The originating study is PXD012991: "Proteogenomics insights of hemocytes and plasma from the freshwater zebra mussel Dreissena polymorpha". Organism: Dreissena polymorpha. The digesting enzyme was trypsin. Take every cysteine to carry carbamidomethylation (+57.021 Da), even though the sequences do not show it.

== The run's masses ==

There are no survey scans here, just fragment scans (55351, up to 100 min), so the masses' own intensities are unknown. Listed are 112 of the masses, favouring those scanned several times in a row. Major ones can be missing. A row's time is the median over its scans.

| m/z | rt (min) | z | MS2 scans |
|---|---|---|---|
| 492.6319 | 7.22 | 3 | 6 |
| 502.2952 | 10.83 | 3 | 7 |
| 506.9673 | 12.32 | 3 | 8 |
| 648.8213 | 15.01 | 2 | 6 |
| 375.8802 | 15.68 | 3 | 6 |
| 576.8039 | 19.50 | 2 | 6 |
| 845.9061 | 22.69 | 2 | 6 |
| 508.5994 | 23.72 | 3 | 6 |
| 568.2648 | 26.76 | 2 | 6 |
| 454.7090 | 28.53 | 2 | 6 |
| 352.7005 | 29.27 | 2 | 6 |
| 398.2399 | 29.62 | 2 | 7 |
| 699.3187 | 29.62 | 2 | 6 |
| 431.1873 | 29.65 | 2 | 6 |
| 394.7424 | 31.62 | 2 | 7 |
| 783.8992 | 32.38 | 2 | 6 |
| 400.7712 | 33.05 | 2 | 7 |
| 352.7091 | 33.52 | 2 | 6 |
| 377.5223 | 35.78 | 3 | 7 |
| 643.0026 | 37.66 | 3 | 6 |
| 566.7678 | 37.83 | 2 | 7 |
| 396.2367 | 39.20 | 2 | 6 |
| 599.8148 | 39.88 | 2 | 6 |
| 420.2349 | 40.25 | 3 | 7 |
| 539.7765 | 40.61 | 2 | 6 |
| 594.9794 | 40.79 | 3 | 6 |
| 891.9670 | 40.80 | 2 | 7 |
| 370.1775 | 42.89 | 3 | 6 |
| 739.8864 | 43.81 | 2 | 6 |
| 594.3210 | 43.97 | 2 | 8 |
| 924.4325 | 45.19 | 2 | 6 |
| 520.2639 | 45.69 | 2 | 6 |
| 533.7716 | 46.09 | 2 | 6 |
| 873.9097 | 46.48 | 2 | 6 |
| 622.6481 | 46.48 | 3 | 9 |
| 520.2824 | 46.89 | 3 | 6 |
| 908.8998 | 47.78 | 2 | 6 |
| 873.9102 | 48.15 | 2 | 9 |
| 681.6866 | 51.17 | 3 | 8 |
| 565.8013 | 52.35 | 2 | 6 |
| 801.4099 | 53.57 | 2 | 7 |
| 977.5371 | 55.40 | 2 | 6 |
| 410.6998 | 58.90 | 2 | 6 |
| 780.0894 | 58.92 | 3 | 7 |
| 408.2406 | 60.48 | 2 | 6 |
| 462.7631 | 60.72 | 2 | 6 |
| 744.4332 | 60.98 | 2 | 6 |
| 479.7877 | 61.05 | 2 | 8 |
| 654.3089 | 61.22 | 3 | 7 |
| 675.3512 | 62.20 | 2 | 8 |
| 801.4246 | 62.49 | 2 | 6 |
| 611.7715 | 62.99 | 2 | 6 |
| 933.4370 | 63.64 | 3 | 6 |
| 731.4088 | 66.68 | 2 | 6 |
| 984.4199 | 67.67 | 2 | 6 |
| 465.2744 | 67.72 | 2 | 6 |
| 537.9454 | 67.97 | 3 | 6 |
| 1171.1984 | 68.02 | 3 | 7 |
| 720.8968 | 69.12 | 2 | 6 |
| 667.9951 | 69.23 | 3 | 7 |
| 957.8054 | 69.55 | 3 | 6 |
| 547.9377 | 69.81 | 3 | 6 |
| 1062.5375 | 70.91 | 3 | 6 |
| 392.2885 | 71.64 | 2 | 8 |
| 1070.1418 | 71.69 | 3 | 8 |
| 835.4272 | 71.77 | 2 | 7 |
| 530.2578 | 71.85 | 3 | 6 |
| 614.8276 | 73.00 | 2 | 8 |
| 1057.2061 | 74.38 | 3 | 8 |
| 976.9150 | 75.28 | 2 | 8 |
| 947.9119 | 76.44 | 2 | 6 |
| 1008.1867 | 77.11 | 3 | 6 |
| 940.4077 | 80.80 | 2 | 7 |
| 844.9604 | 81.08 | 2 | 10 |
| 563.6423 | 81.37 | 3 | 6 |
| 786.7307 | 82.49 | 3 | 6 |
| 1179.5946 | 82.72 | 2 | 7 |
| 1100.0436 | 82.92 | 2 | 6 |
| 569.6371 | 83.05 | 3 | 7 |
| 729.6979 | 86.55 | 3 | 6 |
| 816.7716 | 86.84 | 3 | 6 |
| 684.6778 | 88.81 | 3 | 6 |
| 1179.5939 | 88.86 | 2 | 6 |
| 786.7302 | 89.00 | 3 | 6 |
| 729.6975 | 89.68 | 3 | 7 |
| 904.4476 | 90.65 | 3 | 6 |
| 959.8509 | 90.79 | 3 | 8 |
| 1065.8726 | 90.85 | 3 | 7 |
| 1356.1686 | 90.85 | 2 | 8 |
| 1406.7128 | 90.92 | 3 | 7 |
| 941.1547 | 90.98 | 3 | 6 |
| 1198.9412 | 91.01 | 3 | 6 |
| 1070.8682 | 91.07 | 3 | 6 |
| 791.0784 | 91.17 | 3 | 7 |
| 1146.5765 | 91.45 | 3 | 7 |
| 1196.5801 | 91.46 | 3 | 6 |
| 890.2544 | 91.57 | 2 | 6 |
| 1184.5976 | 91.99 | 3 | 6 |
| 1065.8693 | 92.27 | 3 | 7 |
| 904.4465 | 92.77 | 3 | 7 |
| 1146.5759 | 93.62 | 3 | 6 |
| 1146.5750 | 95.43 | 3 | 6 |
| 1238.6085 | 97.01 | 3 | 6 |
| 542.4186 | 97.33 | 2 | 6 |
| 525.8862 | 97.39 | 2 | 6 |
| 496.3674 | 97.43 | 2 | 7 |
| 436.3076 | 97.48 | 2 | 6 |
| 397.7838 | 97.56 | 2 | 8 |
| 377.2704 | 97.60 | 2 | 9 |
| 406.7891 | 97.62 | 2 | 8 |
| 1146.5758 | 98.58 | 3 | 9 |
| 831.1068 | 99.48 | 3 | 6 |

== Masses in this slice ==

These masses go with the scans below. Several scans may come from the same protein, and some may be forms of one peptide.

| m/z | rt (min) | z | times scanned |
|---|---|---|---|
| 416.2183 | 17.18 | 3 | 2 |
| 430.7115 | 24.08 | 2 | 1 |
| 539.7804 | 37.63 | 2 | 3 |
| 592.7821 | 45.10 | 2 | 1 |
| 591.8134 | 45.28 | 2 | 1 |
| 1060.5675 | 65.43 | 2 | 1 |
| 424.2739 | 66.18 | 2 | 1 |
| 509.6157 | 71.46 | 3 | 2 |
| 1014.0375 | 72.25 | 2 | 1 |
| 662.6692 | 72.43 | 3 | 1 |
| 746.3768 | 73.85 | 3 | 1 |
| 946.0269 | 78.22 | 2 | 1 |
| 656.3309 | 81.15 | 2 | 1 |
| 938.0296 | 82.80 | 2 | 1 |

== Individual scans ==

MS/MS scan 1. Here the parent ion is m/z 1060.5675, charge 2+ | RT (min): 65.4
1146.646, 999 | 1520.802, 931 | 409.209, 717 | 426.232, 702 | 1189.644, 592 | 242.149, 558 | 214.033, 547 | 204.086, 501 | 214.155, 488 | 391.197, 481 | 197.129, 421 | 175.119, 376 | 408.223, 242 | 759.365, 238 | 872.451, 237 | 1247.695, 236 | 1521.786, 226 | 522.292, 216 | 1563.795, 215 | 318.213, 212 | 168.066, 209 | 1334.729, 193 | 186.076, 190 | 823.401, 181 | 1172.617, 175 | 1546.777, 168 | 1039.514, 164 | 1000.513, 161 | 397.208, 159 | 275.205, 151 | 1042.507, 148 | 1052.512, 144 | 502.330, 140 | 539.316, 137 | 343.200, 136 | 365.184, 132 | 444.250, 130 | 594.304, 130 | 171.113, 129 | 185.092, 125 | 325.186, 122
Peak identities: none
Match: no peptide assigned

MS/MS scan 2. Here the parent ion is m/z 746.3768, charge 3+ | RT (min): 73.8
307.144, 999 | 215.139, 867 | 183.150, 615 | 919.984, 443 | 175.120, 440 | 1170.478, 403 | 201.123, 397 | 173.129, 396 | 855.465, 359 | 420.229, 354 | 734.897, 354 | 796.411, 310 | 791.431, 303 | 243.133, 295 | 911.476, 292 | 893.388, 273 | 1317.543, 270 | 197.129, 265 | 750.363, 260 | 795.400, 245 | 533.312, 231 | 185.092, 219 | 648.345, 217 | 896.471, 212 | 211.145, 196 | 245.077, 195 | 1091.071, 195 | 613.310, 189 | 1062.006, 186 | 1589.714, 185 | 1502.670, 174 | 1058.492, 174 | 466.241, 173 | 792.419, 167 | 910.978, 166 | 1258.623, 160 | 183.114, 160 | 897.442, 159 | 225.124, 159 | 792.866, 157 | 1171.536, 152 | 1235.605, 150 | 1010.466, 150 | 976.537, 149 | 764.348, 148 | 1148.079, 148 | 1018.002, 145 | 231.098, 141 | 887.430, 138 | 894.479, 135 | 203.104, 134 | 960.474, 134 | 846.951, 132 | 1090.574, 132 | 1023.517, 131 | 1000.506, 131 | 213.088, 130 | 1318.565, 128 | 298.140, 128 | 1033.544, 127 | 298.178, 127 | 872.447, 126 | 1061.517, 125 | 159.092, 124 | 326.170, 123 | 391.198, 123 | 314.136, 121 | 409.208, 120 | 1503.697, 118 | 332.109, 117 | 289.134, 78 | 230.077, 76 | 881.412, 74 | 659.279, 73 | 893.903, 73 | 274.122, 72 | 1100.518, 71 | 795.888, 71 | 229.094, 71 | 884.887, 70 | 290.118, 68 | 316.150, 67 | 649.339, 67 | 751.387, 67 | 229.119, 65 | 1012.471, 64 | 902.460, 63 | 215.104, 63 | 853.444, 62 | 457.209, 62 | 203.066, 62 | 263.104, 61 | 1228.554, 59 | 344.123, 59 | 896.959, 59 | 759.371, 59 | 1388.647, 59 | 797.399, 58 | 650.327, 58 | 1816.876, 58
Peak identities:
173.129,a2
183.114,b2-18
201.123,b2
289.134,y2-18
290.118,y2-17
298.140,b3-18
307.144,y2
316.150,b3
332.109,int SDE
420.229,y3
533.312,y4
648.345,y5
751.387,y12-18^2+
795.400,y6
795.888,y13^2+
796.411,y6 M+1
872.447,b8
887.430,y15-17^2+
894.479,y7
960.474,y16^2+
1000.506,b9
1018.002,y17^2+
1023.517,y8
1061.517,y18^2+
1235.605,y10
Match: LSDESLARQPDEVFDIICK via the M+2 peak
Confidence: 0.99
Source protein: non-specific serine/threonine protein kinase (DPMN_155903, A0A9D4FTF0)

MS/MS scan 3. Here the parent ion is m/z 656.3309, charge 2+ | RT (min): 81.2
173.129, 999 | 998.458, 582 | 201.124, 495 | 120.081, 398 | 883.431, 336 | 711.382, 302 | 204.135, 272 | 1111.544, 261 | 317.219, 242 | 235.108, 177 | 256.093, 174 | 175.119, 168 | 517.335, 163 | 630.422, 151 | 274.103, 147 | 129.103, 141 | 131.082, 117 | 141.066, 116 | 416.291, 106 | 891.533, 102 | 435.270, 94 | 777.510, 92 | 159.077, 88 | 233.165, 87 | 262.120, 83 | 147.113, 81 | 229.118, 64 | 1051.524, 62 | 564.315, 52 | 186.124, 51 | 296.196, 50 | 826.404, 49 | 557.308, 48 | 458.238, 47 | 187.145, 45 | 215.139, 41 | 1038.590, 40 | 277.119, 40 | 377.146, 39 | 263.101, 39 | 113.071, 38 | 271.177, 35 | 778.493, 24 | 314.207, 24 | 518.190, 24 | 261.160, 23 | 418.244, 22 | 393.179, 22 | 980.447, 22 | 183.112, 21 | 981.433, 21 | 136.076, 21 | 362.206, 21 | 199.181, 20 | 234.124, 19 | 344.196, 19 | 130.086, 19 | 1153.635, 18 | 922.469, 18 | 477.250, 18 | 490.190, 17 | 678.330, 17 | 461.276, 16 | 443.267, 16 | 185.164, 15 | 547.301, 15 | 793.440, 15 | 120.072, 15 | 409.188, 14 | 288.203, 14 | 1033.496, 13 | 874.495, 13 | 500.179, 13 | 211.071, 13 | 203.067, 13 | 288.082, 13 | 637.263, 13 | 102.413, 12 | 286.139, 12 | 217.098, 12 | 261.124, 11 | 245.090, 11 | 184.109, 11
Peak identities:
120.081,immonium F
173.129,a2
175.119,y1
183.112,b2-18
201.124,b2
229.118,int ID
233.165,int FL-28
235.108,int DF-28
261.160,int FL
263.101,int DF
271.177,y2-17
277.119,int FE
286.139,int IDG
288.082,int DGD
288.203,y2
296.196,b3-18
314.207,b3
418.244,y3-17
435.270,y3
564.315,y4
711.382,y5
826.404,y6
883.431,y7
980.447,y8-18
981.433,y8-17
998.458,y8
1111.544,y9
Match: SLIDGDFEFLR
Confidence: 0.99
Source protein: non-specific serine/threonine protein kinase (DPMN_155903, A0A9D4FTF0)

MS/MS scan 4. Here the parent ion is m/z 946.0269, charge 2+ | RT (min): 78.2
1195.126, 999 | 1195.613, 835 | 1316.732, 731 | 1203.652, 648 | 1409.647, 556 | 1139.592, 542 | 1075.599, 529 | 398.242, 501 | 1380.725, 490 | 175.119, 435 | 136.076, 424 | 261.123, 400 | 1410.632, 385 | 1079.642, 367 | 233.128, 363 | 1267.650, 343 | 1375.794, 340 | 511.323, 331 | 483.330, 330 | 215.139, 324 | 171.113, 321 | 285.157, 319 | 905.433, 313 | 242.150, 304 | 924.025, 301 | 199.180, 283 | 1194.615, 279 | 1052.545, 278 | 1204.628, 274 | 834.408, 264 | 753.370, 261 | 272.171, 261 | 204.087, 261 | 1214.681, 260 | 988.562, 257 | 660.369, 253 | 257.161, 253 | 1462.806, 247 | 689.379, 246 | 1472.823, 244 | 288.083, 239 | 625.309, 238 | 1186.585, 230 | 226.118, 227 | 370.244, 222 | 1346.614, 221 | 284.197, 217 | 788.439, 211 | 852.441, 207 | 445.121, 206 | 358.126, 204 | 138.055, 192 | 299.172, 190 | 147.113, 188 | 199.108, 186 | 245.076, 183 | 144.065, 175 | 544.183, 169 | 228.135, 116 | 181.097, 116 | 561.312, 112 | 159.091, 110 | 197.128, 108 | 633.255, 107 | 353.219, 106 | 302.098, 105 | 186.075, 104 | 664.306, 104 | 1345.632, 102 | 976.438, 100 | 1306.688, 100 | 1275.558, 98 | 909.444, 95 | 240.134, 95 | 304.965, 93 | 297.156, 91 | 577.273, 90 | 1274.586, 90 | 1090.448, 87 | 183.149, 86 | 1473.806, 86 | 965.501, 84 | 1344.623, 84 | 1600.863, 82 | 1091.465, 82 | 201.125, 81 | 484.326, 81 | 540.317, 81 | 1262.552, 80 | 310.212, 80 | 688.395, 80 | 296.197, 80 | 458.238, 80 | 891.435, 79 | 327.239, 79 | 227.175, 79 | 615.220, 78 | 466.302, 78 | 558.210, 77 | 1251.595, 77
Peak identities:
175.119,y1
199.180,a2
227.175,b2
284.197,b3
483.330,a6
511.323,b6
561.312,y5-64
625.309,y5
753.370,y6
788.439,y7-64
852.441,y7
988.562,y9-64
1052.545,y9
1139.592,y10
1203.652,y11-64
1267.650,y11
1316.732,y12-64
1380.725,y12
1472.823,y14-64
Match: ILGAGVLQSSLVQGM[+15.9949]VFR
Confidence: 0.99
Source protein: T-complex protein 1 subunit theta (DPMN_046421, A0A9D4I0I3)

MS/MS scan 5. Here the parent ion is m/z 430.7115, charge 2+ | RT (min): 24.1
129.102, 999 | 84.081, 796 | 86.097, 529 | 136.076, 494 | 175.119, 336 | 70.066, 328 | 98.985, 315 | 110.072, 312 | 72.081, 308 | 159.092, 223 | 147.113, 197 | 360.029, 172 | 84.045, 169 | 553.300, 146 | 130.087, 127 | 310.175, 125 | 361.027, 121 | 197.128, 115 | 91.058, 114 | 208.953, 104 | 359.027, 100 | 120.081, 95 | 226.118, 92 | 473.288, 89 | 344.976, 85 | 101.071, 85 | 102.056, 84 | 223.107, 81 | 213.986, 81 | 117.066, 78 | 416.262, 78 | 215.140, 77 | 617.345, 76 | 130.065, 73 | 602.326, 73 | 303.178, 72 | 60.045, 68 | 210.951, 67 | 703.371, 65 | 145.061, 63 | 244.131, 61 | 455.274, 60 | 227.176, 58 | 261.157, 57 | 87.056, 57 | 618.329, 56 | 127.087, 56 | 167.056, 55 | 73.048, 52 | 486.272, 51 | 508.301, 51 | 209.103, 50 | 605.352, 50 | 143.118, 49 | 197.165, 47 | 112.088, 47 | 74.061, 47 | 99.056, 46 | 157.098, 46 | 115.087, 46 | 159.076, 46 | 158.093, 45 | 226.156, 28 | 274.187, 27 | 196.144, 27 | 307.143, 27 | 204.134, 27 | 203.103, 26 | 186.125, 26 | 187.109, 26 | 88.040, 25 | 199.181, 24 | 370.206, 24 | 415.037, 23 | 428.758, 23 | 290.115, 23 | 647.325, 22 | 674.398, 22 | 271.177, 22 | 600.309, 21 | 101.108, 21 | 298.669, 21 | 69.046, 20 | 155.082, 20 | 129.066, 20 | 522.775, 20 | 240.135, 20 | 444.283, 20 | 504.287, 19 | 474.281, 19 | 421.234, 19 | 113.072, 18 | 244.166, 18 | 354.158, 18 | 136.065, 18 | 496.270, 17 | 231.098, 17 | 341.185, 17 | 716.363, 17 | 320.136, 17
Peak identities:
60.045,immonium S
72.081,immonium V
84.081,immonium K-17
101.108,immonium K
117.066,a2
129.102,y1-18
130.087,y1-17
136.076,immonium Y
145.061,b2
147.113,y1
290.115,b3-18
310.175,y2
553.300,y5
716.363,y6
Match: GSYGSVYK
Confidence: 0.95
Source protein: non-specific serine/threonine protein kinase (DPMN_155903, A0A9D4FTF0)

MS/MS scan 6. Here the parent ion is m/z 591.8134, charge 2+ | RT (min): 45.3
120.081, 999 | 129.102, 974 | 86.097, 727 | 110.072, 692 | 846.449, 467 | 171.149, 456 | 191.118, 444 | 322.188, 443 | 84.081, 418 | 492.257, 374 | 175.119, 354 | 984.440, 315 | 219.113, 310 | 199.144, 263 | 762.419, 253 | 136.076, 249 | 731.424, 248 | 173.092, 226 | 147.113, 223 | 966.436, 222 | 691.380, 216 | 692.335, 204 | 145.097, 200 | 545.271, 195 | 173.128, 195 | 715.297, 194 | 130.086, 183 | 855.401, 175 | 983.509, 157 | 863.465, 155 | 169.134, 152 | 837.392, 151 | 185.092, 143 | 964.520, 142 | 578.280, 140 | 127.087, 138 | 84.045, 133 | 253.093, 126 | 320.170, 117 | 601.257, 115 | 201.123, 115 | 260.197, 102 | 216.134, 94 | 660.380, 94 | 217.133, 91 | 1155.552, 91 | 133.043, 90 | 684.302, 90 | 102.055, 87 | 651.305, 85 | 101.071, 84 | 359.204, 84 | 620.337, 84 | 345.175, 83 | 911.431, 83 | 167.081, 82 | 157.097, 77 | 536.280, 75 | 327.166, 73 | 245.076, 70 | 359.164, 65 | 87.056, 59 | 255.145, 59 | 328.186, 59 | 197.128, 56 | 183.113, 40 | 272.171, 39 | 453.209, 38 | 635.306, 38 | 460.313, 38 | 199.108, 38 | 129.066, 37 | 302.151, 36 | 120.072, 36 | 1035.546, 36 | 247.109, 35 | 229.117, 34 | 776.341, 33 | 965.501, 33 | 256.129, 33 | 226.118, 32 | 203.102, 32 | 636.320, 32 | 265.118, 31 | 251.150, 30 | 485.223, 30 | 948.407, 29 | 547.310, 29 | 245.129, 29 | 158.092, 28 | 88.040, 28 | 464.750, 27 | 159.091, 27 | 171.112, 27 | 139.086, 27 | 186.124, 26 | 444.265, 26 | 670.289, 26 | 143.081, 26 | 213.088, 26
Peak identities:
84.081,immonium K-17
86.097,immonium L/I
120.081,immonium F
129.102,y1-18
130.086,y1-17
133.043,immonium C(cam)
147.113,y1
191.118,a2
219.113,b2
260.197,y2
302.151,b3-18
345.175,int ATTA
460.313,y4
545.271,b6-18
691.380,y6
762.419,y7
863.465,y8
964.520,y9
1035.546,y10
Match: FATTAACTVLK
Confidence: 0.99
Source protein: T-complex protein 1 subunit theta (DPMN_046421, A0A9D4I0I3)

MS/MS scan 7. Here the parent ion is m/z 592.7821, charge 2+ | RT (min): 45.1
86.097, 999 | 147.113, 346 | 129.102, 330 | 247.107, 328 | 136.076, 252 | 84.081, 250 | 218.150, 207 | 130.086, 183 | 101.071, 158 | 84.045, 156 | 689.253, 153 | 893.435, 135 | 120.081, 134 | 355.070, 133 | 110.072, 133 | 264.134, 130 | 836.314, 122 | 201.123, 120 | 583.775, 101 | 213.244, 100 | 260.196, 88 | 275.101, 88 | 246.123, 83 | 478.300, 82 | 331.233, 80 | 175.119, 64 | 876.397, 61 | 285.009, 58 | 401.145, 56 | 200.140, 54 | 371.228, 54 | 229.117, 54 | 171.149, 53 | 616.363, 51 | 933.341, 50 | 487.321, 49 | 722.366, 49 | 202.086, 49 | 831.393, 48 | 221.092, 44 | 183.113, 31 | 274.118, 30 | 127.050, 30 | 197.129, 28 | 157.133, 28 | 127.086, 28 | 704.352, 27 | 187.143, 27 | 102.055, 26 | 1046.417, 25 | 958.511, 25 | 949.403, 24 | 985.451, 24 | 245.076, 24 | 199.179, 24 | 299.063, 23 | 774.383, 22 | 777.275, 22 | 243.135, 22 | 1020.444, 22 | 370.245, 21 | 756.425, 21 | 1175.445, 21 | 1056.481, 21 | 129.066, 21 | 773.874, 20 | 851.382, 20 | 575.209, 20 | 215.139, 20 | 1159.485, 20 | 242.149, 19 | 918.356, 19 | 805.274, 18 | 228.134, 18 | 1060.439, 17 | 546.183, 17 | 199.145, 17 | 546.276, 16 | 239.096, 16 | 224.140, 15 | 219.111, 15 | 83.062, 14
Peak identities:
84.045,immonium E-18
84.081,immonium K-17
86.097,immonium L/I
101.071,a1
102.055,immonium E
120.081,immonium F
129.102,y1-18
130.086,y1-17
136.076,immonium Y
147.113,y1
200.140,y2-18
201.123,y2-17
218.150,y2
221.092,int YG
245.076,int ED
264.134,a2
274.118,b2-18
275.101,b2-17
331.233,y3
478.300,y4
575.209,b5-17
583.775,p-18^2+
689.253,b6-18
704.352,y6-18
722.366,y6
836.314,b7-18
876.397,y8-17
893.435,y8
949.403,b8-18
1020.444,b9-18
Match: QYGNEDFLAK
Confidence: 0.99
Source protein: T-complex protein 1 subunit theta (DPMN_046421, A0A9D4I0I3)

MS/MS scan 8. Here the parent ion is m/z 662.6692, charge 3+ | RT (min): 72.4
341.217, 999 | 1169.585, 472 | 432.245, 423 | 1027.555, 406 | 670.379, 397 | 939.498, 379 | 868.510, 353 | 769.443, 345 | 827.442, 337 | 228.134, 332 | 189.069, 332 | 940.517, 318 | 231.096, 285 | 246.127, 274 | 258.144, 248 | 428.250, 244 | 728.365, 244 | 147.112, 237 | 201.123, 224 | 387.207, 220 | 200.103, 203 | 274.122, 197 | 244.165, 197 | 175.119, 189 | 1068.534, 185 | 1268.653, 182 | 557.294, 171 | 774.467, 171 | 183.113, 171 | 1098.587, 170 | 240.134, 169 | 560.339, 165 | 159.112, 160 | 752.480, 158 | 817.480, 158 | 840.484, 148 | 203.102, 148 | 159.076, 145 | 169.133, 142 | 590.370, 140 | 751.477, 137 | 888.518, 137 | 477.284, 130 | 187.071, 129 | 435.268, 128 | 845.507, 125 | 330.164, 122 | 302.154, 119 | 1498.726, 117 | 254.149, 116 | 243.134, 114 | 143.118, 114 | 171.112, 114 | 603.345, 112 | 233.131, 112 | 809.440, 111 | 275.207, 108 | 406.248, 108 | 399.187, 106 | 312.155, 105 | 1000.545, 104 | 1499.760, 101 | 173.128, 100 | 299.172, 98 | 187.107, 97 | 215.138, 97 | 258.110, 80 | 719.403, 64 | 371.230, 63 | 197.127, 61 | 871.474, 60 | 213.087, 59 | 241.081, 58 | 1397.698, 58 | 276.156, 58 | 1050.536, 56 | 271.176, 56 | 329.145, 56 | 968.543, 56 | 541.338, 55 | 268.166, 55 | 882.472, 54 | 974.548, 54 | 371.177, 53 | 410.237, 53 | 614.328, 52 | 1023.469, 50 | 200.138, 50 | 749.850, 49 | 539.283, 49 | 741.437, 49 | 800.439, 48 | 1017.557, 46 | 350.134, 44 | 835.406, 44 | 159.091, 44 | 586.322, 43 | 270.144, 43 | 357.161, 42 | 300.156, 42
Peak identities:
147.112,y1
189.069,b2
275.207,y2
302.154,b3
371.177,b4-18
406.248,y3
477.284,y4
590.370,y5
719.403,y6
882.472,y7
939.498,y8
1050.536,y9-18
1068.534,y9
1169.585,y10
1268.653,y11
1397.698,y12
1498.726,y13
Match: MGLSVTEVTEGYELAMKK
Confidence: 0.99
Source protein: T-complex protein 1 subunit theta (DPMN_046421, A0A9D4I0I3)

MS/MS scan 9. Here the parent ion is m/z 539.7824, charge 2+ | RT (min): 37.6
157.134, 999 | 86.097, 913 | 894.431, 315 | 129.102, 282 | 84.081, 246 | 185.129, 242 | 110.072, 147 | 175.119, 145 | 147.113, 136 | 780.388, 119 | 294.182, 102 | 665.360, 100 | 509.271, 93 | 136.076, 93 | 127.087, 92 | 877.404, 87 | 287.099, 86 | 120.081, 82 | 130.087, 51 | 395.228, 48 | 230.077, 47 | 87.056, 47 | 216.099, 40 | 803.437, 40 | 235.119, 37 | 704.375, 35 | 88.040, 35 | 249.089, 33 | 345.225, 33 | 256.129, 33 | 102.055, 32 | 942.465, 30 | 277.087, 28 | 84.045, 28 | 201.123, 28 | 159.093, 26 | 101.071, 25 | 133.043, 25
Peak identities:
84.081,immonium K-17
86.097,immonium L/I
87.056,immonium N
88.040,immonium D
120.081,immonium F
129.102,y1-18
130.087,y1-17
147.113,y1
157.134,a2
185.129,b2
216.099,int NT
230.077,int ND
287.099,int NDG
294.182,y2
395.228,y3
509.271,y4
665.360,y6
780.388,y7
877.404,y8-17
894.431,y8
Match: AINDGVNTFK
Confidence: 0.99
Source protein: T-complex protein 1 subunit theta (DPMN_046421, A0A9D4I0I3)

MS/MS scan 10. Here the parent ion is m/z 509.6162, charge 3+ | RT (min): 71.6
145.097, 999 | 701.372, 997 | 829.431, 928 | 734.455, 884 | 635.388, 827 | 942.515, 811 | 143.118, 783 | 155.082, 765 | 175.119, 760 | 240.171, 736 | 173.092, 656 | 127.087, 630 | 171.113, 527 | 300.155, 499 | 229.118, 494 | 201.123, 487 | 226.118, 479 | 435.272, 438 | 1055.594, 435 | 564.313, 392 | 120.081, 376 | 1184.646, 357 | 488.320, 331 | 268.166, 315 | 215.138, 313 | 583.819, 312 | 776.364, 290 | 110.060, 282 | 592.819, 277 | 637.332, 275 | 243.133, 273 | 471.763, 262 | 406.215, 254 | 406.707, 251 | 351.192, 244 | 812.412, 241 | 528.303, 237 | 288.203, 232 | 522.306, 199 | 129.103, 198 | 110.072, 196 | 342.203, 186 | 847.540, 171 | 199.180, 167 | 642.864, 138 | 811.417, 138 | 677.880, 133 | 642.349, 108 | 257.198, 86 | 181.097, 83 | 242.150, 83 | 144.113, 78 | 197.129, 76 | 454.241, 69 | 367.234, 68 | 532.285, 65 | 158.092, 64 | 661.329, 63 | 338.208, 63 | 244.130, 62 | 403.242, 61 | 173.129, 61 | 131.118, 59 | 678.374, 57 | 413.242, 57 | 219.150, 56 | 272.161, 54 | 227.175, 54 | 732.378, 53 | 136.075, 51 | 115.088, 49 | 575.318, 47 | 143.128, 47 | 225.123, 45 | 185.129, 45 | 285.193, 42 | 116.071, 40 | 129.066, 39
Peak identities:
110.072,immonium H
120.081,immonium F
143.118,int AV-28
145.097,a2
155.082,b2-18
158.092,y1-17
171.113,int AV
173.092,b2
175.119,y1
199.180,int LL-28
201.123,int VE-28
215.138,int EL-28
225.123,int EL-18
226.118,b3-18
227.175,int LL
229.118,int VE
242.150,int LQ
243.133,int EL
244.130,b3
272.161,int TAV
288.203,y2
300.155,int AVE
342.203,int VEL
351.192,y5^2+
406.215,y6-18^2+
406.707,y6-17^2+
413.242,int AVEL
435.272,y3
471.763,y7^2+
528.303,y8^2+
564.313,y4
583.819,y9-18^2+
592.819,y9^2+
677.880,y11^2+
701.372,y5
811.417,y6-18
812.412,y6-17
829.431,y6
942.515,y7
1055.594,y8
1184.646,y9
Match: ATAVELLQHEFIR
Confidence: 0.99
Source protein: non-specific serine/threonine protein kinase (DPMN_155903, A0A9D4FTF0)

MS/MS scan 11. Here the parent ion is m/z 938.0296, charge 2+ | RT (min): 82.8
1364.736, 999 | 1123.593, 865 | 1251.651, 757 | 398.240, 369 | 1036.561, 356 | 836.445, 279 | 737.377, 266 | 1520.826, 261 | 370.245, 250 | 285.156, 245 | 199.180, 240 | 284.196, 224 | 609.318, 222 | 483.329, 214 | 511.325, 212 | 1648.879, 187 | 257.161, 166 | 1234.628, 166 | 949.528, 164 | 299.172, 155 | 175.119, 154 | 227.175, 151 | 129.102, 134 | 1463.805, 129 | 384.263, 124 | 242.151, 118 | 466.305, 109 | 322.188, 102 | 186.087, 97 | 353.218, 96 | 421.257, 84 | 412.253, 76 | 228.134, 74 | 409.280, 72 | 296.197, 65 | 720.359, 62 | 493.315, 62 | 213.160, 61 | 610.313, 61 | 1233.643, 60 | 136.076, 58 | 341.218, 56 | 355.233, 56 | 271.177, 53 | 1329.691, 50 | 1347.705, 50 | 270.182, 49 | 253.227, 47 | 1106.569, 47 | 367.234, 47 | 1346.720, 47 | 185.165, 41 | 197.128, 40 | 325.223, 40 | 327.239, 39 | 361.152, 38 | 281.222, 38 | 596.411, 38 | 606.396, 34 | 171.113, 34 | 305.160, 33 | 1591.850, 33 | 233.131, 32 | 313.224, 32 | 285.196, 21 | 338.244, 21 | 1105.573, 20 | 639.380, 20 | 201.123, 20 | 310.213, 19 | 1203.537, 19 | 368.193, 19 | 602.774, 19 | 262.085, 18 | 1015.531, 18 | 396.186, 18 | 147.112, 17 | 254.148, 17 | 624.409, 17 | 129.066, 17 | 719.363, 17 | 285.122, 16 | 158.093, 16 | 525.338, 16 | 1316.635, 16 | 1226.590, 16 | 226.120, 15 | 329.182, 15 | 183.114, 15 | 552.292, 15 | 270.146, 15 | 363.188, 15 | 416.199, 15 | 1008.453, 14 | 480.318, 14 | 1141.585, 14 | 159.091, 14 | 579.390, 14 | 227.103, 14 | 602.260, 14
Against scan 4, this peptide measures about 15.99 Da lighter. The peaks in common include scan 4's b2, b3, b6 and y1. Moved by the same mass: that scan's y5 to 609.318, y6 to 737.377, y7 to 836.445, y9 to 1036.561, y10 to 1123.593.
Peak identities:
129.066,int GA
158.093,y1-17
171.113,int LG
175.119,y1
183.114,int SL-18
185.165,int VL-28
186.087,int QG
199.180,a2
201.123,int SL
213.160,int VL
227.175,b2
228.134,int VQ
242.151,int LQ
270.182,int GVL
284.196,b3
285.156,int VQG
299.172,int LGAG
305.160,y2-17
322.188,y2
327.239,a4
329.182,int LQS
341.218,int VLQ
355.233,b4
384.263,a5
398.240,int GVLQ
412.253,b5
416.199,int VQGM
421.257,y3
483.329,a6
493.315,b6-18
511.325,b6
552.292,y4
596.411,a7
606.396,b7-18
609.318,y5
624.409,b7
737.377,y6
836.445,y7
949.528,y8
1036.561,y9
1105.573,y10-18
1106.569,y10-17
1123.593,y10
1233.643,y11-18
1234.628,y11-17
1251.651,y11
1346.720,y12-18
1347.705,y12-17
1364.736,y12
1463.805,y13
1520.826,y14
1591.850,y15
1648.879,y16
Match: ILGAGVLQSSLVQGMVFR
Confidence: 0.99
Source protein: T-complex protein 1 subunit theta (DPMN_046421, A0A9D4I0I3)

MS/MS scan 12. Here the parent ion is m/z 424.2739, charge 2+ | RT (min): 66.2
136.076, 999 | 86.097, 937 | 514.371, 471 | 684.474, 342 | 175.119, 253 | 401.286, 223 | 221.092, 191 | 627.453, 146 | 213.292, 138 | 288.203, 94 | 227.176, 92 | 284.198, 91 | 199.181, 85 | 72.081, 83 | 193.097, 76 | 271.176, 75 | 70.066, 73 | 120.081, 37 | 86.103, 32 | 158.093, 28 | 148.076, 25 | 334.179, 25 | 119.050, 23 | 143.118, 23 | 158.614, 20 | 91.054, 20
Peak identities:
86.097,immonium L/I
136.076,immonium Y
158.093,y1-17
175.119,y1
193.097,a2
199.181,int IL-28
221.092,b2
227.176,int IL
271.176,y2-17
284.198,int GIL
288.203,y2
334.179,b3
401.286,y3
514.371,y4
627.453,y5
684.474,y6
Match: YGILILR
Confidence: 0.99
Source protein: T-complex protein 1 subunit theta (DPMN_046421, A0A9D4I0I3)

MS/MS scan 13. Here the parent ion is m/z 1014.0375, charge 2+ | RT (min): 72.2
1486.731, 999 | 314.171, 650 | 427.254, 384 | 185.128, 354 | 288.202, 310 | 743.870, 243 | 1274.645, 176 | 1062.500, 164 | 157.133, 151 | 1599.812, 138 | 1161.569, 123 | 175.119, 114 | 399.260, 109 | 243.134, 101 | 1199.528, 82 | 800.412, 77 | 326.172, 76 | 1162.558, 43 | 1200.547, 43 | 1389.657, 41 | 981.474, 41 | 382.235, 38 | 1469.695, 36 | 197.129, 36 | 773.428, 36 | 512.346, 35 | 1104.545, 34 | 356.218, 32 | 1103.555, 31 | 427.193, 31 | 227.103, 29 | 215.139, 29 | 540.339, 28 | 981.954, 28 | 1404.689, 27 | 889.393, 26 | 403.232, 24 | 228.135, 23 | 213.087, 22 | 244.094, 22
Peak identities:
157.133,a2
175.119,y1
185.128,b2
213.087,int PD
215.139,int LE-28
243.134,int LE
244.094,int EN
288.202,y2
314.171,b3
326.172,int LPD
356.218,int LEI
399.260,a4
403.232,y3
427.254,b4
512.346,a5
540.339,b5
743.870,y12^2+
773.428,y6
800.412,y13^2+
1062.500,y8
1161.569,y9
1274.645,y10
1469.695,y12-17
1486.731,y12
1599.812,y13
Match: ALEILPDLVCENQKDLR via the M+1 peak
Confidence: 0.99
Source protein: T-complex protein 1 subunit theta (DPMN_046421, A0A9D4I0I3)

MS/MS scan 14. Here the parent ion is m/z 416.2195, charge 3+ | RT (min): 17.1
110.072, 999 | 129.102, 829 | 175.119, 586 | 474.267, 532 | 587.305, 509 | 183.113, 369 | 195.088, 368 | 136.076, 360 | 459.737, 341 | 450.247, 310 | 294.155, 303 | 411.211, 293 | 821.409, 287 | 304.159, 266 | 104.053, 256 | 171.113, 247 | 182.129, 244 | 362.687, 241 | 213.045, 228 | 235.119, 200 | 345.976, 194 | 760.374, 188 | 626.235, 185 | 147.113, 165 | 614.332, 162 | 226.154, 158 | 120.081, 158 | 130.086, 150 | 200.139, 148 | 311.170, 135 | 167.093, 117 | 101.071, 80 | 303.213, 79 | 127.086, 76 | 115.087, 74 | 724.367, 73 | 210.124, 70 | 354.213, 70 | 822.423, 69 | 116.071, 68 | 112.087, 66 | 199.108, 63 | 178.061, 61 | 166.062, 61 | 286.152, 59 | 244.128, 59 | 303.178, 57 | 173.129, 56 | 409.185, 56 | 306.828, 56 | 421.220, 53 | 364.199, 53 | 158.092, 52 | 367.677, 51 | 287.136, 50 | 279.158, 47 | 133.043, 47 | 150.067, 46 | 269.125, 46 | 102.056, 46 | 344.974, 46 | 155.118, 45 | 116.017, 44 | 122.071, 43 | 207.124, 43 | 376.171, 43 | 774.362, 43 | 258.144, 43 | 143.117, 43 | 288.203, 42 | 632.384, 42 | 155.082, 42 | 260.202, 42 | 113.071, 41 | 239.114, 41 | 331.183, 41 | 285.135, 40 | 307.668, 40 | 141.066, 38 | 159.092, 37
Peak identities:
101.071,a1
110.072,immonium H
112.087,immonium R-17
120.081,immonium F
158.092,y1-17
175.119,y1
200.139,a2
210.124,b2-18
286.152,y2-17
294.155,y4^2+
303.178,y2
306.828,y7^3+
311.170,b3-18
362.687,y5^2+
411.211,y6^2+
450.247,y3
459.737,y7^2+
587.305,y4
724.367,y5
821.409,y6
Match: QVTPPHHFQR
Confidence: 0.99
Source protein: non-specific serine/threonine protein kinase (DPMN_155903, A0A9D4FTF0)

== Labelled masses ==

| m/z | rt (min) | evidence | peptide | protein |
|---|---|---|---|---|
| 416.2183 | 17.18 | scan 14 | QVTPPHHFQR | non-specific serine/threonine protein kinase (A0A9D4FTF0) |
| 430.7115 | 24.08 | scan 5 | GSYGSVYK | non-specific serine/threonine protein kinase (A0A9D4FTF0) |
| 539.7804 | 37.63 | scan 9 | AINDGVNTFK | T-complex protein 1 subunit theta (A0A9D4I0I3) |
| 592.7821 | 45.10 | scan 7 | QYGNEDFLAK | T-complex protein 1 subunit theta (A0A9D4I0I3) |
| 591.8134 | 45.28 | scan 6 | FATTAACTVLK | T-complex protein 1 subunit theta (A0A9D4I0I3) |
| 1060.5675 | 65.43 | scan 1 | unknown | - |
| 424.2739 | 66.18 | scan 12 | YGILILR | T-complex protein 1 subunit theta (A0A9D4I0I3) |
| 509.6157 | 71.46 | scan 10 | ATAVELLQHEFIR | non-specific serine/threonine protein kinase (A0A9D4FTF0) |
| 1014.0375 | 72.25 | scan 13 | ALEILPDLVCENQKDLR via the M+1 peak | T-complex protein 1 subunit theta (A0A9D4I0I3) |
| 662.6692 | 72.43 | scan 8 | MGLSVTEVTEGYELAMKK | T-complex protein 1 subunit theta (A0A9D4I0I3) |
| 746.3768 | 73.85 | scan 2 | LSDESLARQPDEVFDIICK via the M+2 peak | non-specific serine/threonine protein kinase (A0A9D4FTF0) |
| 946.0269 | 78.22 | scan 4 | ILGAGVLQSSLVQGM[+15.9949]VFR | T-complex protein 1 subunit theta (A0A9D4I0I3) |
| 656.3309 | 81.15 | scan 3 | SLIDGDFEFLR | non-specific serine/threonine protein kinase (A0A9D4FTF0) |
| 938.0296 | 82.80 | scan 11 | ILGAGVLQSSLVQGMVFR | T-complex protein 1 subunit theta (A0A9D4I0I3) |

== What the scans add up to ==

- Scans 2, 3, 5, 10 and 14: 5 peptides of non-specific serine/threonine protein kinase (DPMN_155903, A0A9D4FTF0). These scans cover residues 10-28, 32-39, 263-275 and 446-466 of its 516 residues.
- Scans 4, 6, 7, 8, 9, 11, 12 and 13: 7 peptides of T-complex protein 1 subunit theta (DPMN_046421, A0A9D4I0I3). These scans cover residues 67-101, 118-127, 153-170, 254-260, 337-346 and 456-466 of its 492 residues.